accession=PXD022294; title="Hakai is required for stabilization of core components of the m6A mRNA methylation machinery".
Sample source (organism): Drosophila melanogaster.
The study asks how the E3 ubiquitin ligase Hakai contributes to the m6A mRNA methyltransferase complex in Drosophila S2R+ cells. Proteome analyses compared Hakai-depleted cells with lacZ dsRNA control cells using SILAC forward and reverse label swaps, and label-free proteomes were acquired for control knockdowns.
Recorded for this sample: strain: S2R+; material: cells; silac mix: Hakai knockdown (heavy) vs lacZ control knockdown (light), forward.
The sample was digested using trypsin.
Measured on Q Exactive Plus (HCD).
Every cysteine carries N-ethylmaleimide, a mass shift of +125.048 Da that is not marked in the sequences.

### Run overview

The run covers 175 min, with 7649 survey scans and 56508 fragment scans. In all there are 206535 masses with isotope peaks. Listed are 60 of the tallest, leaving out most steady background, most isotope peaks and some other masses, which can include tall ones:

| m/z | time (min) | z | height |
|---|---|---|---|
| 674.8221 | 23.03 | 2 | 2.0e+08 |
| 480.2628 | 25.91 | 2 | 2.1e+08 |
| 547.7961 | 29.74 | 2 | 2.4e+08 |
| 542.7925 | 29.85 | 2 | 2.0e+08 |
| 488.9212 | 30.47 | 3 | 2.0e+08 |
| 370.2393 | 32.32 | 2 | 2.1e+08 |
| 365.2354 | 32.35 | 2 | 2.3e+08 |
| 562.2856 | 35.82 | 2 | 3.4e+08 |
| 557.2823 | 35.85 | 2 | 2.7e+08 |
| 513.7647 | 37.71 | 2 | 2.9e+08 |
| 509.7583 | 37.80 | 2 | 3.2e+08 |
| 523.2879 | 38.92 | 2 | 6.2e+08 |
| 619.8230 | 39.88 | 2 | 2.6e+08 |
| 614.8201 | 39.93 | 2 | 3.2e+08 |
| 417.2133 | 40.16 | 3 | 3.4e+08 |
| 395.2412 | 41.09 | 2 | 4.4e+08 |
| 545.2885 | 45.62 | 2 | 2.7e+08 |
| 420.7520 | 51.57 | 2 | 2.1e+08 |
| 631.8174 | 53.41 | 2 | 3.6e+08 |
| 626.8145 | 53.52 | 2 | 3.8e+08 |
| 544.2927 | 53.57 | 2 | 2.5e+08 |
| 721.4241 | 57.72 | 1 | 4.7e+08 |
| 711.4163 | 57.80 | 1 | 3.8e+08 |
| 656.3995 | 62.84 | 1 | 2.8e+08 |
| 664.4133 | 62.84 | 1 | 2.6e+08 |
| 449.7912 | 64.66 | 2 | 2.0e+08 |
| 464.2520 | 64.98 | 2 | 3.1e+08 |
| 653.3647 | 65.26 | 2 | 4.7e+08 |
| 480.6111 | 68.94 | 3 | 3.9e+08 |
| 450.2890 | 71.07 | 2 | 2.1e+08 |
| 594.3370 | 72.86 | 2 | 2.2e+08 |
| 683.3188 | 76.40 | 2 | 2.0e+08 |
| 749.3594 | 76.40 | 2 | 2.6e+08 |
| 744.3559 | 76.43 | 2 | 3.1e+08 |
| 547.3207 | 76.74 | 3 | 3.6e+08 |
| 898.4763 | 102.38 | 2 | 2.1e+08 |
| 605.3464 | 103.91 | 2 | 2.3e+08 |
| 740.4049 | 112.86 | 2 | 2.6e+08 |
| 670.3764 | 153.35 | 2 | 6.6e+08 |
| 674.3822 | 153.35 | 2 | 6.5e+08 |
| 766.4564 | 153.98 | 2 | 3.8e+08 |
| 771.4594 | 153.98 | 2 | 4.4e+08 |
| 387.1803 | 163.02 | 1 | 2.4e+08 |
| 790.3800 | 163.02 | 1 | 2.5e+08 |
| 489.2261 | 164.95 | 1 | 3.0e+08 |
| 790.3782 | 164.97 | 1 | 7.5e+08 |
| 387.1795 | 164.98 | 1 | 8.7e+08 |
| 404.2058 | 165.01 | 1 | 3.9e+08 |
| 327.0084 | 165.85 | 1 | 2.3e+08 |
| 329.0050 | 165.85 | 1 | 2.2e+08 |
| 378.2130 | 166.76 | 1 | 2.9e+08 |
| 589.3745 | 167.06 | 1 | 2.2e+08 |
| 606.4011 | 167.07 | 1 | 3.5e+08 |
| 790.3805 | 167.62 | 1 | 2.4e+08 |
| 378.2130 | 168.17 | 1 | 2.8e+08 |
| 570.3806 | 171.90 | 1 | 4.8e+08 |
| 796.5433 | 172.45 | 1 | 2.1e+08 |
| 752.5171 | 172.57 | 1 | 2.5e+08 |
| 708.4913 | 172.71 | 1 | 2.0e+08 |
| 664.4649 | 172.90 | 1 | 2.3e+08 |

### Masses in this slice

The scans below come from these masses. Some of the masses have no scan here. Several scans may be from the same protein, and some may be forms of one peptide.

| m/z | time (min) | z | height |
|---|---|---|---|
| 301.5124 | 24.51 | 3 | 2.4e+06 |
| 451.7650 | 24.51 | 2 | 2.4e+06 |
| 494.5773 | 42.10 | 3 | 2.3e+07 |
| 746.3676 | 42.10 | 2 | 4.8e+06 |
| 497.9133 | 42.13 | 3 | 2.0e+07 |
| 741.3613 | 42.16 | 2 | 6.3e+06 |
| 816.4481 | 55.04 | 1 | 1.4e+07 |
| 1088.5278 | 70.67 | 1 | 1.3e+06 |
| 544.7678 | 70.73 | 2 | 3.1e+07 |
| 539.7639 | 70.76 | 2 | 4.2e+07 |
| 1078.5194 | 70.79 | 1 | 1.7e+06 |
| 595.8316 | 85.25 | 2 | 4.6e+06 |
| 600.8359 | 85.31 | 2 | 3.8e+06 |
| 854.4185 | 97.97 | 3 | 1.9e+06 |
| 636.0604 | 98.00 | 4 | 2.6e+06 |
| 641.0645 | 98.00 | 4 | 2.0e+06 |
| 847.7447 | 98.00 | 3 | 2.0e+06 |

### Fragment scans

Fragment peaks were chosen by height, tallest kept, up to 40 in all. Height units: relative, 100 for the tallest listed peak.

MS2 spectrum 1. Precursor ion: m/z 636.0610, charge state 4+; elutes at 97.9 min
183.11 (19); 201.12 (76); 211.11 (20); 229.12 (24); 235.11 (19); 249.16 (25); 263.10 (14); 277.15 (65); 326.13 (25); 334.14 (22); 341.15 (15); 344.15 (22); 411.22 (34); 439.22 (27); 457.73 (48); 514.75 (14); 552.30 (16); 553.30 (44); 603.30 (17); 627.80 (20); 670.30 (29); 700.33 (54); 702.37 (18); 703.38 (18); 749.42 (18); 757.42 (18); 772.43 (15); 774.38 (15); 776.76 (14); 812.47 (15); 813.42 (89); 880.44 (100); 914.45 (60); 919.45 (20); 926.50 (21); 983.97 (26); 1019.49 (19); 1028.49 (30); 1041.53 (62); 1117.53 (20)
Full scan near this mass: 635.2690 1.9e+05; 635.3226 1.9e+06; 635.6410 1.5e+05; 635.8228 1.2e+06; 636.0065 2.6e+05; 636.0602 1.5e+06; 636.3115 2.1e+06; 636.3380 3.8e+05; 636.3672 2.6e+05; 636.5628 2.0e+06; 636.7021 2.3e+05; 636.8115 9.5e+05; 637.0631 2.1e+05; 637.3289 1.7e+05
Identified fragments: internal ADF (334.14) | internal NPE (341.15) | y7++ (457.73) | y8++ (514.75) | y4 (603.30) | y10++ (627.80) | y5 (702.37) | y7 (914.45) | y15++ (919.45) | y16++ (983.97) | y17++ (1019.49) | y8 (1028.49)
Best candidate: GIADFAEAERLNPENPDVYHQR (very likely, 90%)
Source protein: RE66761p (Tom70, Q8MT29)
Likely also present: EVDILM(+15.99)GTFTK (2+, m/z 635.33): b2 (229.12) | b3 (344.15) | y5 (553.30) | y6 (700.33) | b7 (774.38) | y7 (813.42) | y8 (926.50) | y9 (1041.53)

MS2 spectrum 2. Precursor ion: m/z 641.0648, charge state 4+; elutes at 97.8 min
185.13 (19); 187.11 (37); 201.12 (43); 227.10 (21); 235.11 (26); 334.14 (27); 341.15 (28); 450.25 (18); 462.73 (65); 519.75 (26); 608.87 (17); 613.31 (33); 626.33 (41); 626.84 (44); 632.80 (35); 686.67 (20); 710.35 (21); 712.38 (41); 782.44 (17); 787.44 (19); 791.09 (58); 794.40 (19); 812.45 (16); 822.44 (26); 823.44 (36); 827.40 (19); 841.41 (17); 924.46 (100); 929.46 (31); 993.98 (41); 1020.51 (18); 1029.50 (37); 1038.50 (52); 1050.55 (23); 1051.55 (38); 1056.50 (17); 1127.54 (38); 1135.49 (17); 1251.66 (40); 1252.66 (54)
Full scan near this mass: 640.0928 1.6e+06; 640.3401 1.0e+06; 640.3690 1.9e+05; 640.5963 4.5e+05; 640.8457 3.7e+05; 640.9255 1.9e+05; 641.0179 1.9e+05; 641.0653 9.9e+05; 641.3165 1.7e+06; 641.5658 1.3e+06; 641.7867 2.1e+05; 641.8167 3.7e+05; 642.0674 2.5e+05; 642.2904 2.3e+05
Relative to scan 1, the neutral mass is about 20.02 Da heavier. Moved by the same mass, divided by the ion's charge: that scan's y15++ to 929.46, y16++ to 993.98, y17++ to 1029.50.
Identified fragments: y1 (185.13) | internal PE (227.10) | internal ADF (334.14) | internal NPE (341.15) | y3 (450.25) | y7++ (462.73) | y8++ (519.75) | y4 (613.31) | y10++ (632.80) | y17+++ (686.67) | y5 (712.38) | y6 (827.40) | y7 (924.46) | y15++ (929.46) | y16++ (993.98) | y17++ (1029.50) | y8 (1038.50) | b19++ (1056.50)
Best candidate: GIADFAEAER(+10.01)LNPENPDVYHQR(+10.01) (near certain, 99%)
Source protein: RE66761p (Tom70, Q8MT29)

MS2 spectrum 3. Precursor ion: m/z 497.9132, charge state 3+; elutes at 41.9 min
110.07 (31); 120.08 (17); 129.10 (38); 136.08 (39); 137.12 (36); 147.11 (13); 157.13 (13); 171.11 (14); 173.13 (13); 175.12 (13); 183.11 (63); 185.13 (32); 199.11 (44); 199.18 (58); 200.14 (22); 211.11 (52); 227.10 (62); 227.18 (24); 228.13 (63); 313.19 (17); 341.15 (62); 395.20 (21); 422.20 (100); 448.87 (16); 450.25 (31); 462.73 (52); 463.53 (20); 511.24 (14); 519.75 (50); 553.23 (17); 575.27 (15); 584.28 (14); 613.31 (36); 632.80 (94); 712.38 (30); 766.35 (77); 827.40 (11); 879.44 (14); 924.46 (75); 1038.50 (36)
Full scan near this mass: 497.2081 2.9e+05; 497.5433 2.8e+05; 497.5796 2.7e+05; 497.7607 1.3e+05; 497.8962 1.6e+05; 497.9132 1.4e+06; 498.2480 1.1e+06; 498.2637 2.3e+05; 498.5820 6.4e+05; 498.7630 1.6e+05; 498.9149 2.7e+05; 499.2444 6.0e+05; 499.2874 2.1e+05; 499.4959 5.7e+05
Compared with scan 2, this peptide measures about 1069.51 Da lighter. The peaks in common include that scan's y4, y5, y6, y7, y7++, y8, y8++ and y10++.
Identified fragments: immonium H (110.07) | immonium Y (136.08) | y1 (185.13) | internal PE-CO (199.11) | a2 (200.14) | b2-NH3 (211.11) | internal PE (227.10) | b2 (228.13) | y2 (313.19) | internal NPE (341.15) | y10+++ (422.20) | y3 (450.25) | y7++ (462.73) | y8-NH3++ (511.24) | y8++ (519.75) | internal PENPD (553.23) | y9-H2O++ (575.27) | y9++ (584.28) | y4 (613.31) | y10++ (632.80) | y5 (712.38) | y6 (827.40) | y7 (924.46) | y8 (1038.50)
Best candidate: LNPENPDVYHQR(+10.01) (near certain, 99%)
Source protein: RE66761p (Tom70, Q8MT29)

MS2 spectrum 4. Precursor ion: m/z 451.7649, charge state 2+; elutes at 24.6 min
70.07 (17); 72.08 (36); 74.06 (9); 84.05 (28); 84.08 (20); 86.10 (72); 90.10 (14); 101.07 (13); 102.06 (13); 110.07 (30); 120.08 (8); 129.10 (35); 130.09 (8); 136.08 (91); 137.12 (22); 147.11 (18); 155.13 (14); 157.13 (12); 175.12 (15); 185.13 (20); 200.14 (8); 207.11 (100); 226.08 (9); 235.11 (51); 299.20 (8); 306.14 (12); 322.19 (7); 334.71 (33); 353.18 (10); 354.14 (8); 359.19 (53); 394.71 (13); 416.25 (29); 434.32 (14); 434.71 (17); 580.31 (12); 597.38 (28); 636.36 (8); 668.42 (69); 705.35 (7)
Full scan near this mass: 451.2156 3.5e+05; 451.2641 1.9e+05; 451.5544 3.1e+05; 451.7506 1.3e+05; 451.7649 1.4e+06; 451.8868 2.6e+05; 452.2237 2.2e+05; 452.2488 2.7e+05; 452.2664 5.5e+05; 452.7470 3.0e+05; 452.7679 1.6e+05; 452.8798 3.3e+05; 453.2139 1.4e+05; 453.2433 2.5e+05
Identified fragments: immonium L/I (86.10) | immonium Y (136.08) | y1 (185.13) | a2 (207.11) | b2 (235.11) | y4++ (299.20) | b3 (306.14) | y5++ (334.71) | y6++ (416.25) | y3 (434.32) | y4 (597.38) | y5 (668.42)
Best candidate: AYAYIK(+8.01)R(+10.01) (near certain, 99%)
Source protein: RE66761p (Tom70, Q8MT29)

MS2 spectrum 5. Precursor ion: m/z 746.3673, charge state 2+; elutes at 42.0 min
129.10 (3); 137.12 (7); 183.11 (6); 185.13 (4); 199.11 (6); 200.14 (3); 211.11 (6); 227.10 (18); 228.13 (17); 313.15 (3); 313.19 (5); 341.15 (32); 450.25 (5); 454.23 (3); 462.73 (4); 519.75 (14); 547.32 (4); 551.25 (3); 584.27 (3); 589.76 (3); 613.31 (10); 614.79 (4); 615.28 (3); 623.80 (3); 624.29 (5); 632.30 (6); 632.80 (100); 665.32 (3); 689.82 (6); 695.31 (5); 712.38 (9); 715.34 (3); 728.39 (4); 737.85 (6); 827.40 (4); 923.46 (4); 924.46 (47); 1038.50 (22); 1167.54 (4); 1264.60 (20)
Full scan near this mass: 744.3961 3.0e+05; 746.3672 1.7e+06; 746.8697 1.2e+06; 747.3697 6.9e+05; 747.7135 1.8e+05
Same neutral mass as scan 3, at another charge and at about the same time. Recurring here: scan 3's y5, y6, y7, y7++, y8, y8++, y9++ and y10++.
Identified fragments: y1 (185.13) | internal PE-CO (199.11) | a2 (200.14) | b2-NH3 (211.11) | internal PE (227.10) | b2 (228.13) | y2 (313.19) | internal NPE (341.15) | y3 (450.25) | b4 (454.23) | y7++ (462.73) | y8++ (519.75) | b5-NH3 (551.25) | y9++ (584.27) | y4 (613.31) | y10-H2O++ (623.80) | y10-NH3++ (624.29) | y10++ (632.80) | b6 (665.32) | y11++ (689.82) | y5 (712.38) | parent-NH3++ (737.85) | y6 (827.40) | y7 (924.46) | y8 (1038.50) | y9 (1167.54) | y10 (1264.60)
Best candidate: LNPENPDVYHQR(+10.01) (near certain, 99%)
Source protein: RE66761p (Tom70, Q8MT29)

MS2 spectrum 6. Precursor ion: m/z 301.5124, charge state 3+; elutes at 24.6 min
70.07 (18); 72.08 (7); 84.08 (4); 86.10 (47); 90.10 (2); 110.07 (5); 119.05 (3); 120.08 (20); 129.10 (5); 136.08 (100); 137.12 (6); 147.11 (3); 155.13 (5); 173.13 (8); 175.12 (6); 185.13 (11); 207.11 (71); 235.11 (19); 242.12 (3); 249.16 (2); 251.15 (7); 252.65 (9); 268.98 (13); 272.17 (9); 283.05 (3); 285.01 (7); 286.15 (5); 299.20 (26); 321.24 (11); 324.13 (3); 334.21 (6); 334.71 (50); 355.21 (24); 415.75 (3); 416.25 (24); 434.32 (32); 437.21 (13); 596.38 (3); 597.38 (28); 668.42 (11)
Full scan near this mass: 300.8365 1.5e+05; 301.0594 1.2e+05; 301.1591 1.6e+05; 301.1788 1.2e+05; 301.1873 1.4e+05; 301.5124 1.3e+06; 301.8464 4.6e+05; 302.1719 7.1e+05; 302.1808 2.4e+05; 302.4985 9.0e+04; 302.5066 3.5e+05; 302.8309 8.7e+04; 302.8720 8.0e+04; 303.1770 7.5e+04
Same neutral mass as scan 4, in a different charge state and at about the same time. The peaks in common include scan 4's b2, y1, y3, y4, y4++, y5, y5++ and y6++.
Identified fragments: immonium L/I (86.10) | immonium Y (136.08) | y1 (185.13) | a2 (207.11) | b2 (235.11) | y4++ (299.20) | y2 (321.24) | y5++ (334.71) | y6++ (416.25) | y3 (434.32) | y4 (597.38) | y5 (668.42)
Best candidate: AYAYIK(+8.01)R(+10.01) (near certain, 99%)
Source protein: RE66761p (Tom70, Q8MT29)

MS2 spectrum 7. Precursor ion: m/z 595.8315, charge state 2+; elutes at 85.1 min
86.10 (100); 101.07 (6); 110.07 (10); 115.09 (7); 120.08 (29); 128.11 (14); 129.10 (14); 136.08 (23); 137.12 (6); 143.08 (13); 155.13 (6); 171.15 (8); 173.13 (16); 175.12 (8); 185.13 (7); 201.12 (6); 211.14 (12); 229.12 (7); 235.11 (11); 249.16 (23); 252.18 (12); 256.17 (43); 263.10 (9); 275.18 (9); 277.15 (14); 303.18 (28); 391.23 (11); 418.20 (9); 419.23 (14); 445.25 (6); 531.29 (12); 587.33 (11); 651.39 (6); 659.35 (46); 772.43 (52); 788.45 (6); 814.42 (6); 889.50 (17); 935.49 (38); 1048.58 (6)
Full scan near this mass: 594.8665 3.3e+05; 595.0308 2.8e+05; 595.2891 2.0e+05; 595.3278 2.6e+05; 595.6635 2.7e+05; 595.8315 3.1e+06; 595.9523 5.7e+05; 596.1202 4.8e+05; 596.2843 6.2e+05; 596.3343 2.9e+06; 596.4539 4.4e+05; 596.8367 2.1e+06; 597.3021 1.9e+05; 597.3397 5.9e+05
Identified fragments: immonium L/I (86.10) | immonium Q (101.07) | a2 (115.09) | immonium Y (136.08) | b2 (143.08) | y1 (175.12) | internal AL (185.13) | internal LD-CO (201.12) | internal LD (229.12) | internal LY-CO (249.16) | b3 (256.17) | internal LY (277.15) | y2 (303.18) | a4 (391.23) | y3 (418.20) | b4 (419.23) | y4 (531.29) | y5 (659.35) | y6 (772.43) | y7 (935.49) | y8 (1048.58)
Best candidate: AALYIQLDQR (near certain, 99%)
Source protein: RE66761p (Tom70, Q8MT29)

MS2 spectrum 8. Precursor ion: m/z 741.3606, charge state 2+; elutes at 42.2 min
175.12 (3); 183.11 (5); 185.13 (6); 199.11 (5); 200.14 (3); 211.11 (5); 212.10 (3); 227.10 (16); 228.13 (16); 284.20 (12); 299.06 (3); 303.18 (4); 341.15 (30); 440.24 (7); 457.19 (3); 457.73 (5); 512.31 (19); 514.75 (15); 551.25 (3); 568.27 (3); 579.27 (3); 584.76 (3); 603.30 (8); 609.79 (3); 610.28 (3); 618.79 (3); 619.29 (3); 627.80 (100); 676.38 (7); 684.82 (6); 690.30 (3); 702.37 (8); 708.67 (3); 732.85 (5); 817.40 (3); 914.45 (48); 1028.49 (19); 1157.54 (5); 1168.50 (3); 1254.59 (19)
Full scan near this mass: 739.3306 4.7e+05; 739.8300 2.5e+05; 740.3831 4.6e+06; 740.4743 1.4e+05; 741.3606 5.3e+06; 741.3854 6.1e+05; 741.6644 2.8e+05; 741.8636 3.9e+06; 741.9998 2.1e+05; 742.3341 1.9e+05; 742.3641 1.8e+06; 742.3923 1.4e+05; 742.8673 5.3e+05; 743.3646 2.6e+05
Relative to scan 3, this peptide measures about 10.01 Da lighter. Recurring here: that scan's b2. Shifted by that mass: that scan's y1 to 175.12, y2 to 303.18, y3 to 440.24, y4 to 603.30, y5 to 702.37.
Identified fragments: y1 (175.12) | internal PE-CO (199.11) | a2 (200.14) | b2-NH3 (211.11) | internal NP (212.10) | internal PE (227.10) | b2 (228.13) | y2 (303.18) | internal NPE (341.15) | y3 (440.24) | y7++ (457.73) | y8++ (514.75) | b5-NH3 (551.25) | b5 (568.27) | y9++ (579.27) | y4 (603.30) | y10-H2O++ (618.79) | y10-NH3++ (619.29) | y10++ (627.80) | y11++ (684.82) | y5 (702.37) | parent-NH3++ (732.85) | y6 (817.40) | y7 (914.45) | y8 (1028.49) | y9 (1157.54) | y10 (1254.59)
Best candidate: LNPENPDVYHQR (near certain, 99%)
Source protein: RE66761p (Tom70, Q8MT29)

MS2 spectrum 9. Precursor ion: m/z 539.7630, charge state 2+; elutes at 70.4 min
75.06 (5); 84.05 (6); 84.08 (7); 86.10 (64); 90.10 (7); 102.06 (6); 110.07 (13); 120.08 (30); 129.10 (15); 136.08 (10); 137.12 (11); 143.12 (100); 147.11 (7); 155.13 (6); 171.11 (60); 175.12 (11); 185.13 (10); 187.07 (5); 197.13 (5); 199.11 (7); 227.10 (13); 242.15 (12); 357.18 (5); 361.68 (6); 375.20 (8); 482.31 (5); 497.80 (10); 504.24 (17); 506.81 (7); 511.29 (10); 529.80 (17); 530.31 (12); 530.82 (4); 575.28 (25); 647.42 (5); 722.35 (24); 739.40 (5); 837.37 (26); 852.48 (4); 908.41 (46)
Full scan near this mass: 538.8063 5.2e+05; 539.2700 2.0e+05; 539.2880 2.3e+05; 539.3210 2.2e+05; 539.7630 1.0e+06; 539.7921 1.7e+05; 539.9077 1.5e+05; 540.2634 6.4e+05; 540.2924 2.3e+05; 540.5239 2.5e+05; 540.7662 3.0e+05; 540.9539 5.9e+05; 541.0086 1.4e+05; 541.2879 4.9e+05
Identified fragments: immonium E-H2O (84.05) | immonium L/I (86.10) | immonium E (102.06) | immonium F (120.08) | a2 (143.12) | b2 (171.11) | y1 (175.12) | internal IA (185.13) | internal AD (187.07) | b3 (242.15) | b4 (357.18) | y6++ (361.68) | y3 (375.20) | b5 (504.24) | b6 (575.28) | y6 (722.35) | y7 (837.37) | y8 (908.41)
Best candidate: GIADFAEAER (near certain, 99%)
Source protein: RE66761p (Tom70, Q8MT29)

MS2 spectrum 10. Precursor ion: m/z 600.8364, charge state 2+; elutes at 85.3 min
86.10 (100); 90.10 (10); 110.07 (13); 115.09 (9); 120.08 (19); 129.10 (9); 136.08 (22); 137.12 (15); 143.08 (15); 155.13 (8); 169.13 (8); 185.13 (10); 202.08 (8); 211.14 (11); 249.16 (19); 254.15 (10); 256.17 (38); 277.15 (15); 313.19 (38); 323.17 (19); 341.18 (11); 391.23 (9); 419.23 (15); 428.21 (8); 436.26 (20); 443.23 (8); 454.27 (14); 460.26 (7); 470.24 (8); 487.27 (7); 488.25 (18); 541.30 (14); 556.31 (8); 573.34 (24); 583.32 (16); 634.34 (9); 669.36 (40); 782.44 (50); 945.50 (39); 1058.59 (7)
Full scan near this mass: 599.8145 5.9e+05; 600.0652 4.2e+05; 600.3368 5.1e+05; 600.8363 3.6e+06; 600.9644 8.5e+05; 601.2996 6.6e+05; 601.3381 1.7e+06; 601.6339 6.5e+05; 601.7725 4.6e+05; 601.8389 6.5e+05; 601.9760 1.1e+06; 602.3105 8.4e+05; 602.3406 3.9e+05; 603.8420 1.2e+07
Against scan 7, the neutral mass is about 10.01 Da heavier. Recurring here: scan 7's b2, b3 and b4. Moved by the same mass: that scan's y1 to 185.13, y2 to 313.19, y3 to 428.21, y4 to 541.30, y5 to 669.36.
Identified fragments: immonium L/I (86.10) | a2 (115.09) | immonium Y (136.08) | b2 (143.08) | y1 (185.13) | internal LY-CO (249.16) | b3 (256.17) | internal LY (277.15) | y2 (313.19) | a4 (391.23) | b4 (419.23) | y3 (428.21) | y4 (541.30) | y9-H2O++ (556.31) | y5 (669.36) | y6 (782.44) | y7 (945.50) | y8 (1058.59)
Best candidate: AALYIQLDQR(+10.01) (near certain, 99%)
Source protein: RE66761p (Tom70, Q8MT29)

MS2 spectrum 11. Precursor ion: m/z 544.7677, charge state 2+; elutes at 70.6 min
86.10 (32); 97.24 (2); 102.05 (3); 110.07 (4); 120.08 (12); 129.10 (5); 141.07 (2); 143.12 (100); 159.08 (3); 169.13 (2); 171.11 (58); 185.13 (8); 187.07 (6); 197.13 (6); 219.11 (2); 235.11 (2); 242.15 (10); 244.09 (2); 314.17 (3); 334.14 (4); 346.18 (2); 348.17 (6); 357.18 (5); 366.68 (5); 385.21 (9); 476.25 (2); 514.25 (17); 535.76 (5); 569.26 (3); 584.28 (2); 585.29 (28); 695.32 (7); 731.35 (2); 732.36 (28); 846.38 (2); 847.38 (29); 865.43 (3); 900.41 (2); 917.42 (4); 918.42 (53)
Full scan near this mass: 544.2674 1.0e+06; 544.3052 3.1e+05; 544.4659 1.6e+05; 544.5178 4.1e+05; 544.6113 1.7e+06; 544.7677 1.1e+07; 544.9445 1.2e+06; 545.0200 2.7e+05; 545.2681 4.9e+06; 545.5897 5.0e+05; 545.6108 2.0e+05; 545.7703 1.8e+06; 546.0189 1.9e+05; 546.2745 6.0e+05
Against scan 9, this peptide measures about 10.01 Da heavier. Recurring here: that scan's b2, b3 and b4. Moved by the same mass, divided by the ion's charge: that scan's y1 to 185.13, y3 to 385.21, y6 to 732.36, y6++ to 366.68, y7 to 847.38.
Identified fragments: immonium L/I (86.10) | immonium F (120.08) | a2 (143.12) | internal AD-CO (159.08) | b2 (171.11) | y1 (185.13) | internal AD (187.07) | internal FA (219.11) | b3 (242.15) | y2 (314.17) | internal ADF (334.14) | b4 (357.18) | y6++ (366.68) | y3 (385.21) | y4 (514.25) | parent-H2O++ (535.76) | y5 (585.29) | y6 (732.36) | y7 (847.38) | y8-H2O (900.41) | y8 (918.42)
Best candidate: GIADFAEAER(+10.01) (near certain, 99%)
Source protein: RE66761p (Tom70, Q8MT29)

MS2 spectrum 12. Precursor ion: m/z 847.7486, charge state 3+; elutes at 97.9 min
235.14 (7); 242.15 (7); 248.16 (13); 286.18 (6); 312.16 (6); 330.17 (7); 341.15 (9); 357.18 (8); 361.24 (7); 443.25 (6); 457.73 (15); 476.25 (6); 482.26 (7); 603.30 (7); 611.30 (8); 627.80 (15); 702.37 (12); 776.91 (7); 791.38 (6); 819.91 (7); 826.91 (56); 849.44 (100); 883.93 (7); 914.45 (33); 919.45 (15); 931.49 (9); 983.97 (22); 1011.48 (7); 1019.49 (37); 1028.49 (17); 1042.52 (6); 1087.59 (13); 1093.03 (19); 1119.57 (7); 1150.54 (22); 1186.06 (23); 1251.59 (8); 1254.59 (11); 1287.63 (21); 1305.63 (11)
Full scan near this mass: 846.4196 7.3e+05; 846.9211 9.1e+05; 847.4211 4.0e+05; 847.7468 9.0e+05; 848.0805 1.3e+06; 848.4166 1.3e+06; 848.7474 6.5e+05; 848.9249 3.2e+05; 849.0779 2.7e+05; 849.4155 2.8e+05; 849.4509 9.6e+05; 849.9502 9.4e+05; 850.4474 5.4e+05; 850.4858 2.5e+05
Same neutral mass as scan 1, in a different charge state and at about the same time. Shared peaks include that scan's y5, y7, y7++, y8, y10++, y15++, y16++ and y17++.
Identified fragments: b3 (242.15) | internal PDV (312.16) | internal NPE (341.15) | b4 (357.18) | y7++ (457.73) | y4 (603.30) | y10++ (627.80) | y5 (702.37) | y14++ (883.93) | y7 (914.45) | y15++ (919.45) | y16++ (983.97) | y17++ (1019.49) | y8 (1028.49) | y18++ (1093.03) | y19++ (1150.54) | y20++ (1186.06) | y10 (1254.59) | b12 (1287.63)
Best candidate: GIADFAEAERLNPENPDVYHQR (near certain, 99%)
Source protein: RE66761p (Tom70, Q8MT29)

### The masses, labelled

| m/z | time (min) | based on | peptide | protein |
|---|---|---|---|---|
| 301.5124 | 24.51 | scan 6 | AYAYIK(+8.01)R(+10.01) | Tom70 |
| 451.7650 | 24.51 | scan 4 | AYAYIK(+8.01)R(+10.01) | Tom70 |
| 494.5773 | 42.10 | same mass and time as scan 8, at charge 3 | LNPENPDVYHQR | Tom70 |
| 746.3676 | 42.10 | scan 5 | LNPENPDVYHQR(+10.01) | Tom70 |
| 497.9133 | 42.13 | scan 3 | LNPENPDVYHQR(+10.01) | Tom70 |
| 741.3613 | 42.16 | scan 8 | LNPENPDVYHQR | Tom70 |
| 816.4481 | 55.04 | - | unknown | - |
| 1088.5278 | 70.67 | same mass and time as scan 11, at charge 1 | GIADFAEAER(+10.01) | Tom70 |
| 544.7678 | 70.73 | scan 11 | GIADFAEAER(+10.01) | Tom70 |
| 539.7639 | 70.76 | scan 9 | GIADFAEAER | Tom70 |
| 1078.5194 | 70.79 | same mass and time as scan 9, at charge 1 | GIADFAEAER | Tom70 |
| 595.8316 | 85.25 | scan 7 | AALYIQLDQR | Tom70 |
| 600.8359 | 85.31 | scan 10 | AALYIQLDQR(+10.01) | Tom70 |
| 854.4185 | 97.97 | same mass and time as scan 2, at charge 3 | GIADFAEAER(+10.01)LNPENPDVYHQR(+10.01) | Tom70 |
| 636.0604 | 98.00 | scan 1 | GIADFAEAERLNPENPDVYHQR | Tom70 |
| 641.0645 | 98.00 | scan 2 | GIADFAEAER(+10.01)LNPENPDVYHQR(+10.01) | Tom70 |
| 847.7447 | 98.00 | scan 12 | GIADFAEAERLNPENPDVYHQR | Tom70 |

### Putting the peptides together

- Scans 1, 2, 3, 4, 5, 6, 7, 8, 9, 10, 11 and 12: 5 peptides of RE66761p (Tom70, Q8MT29). These scans cover residues 334-350 and 353-374 of its 589 residues.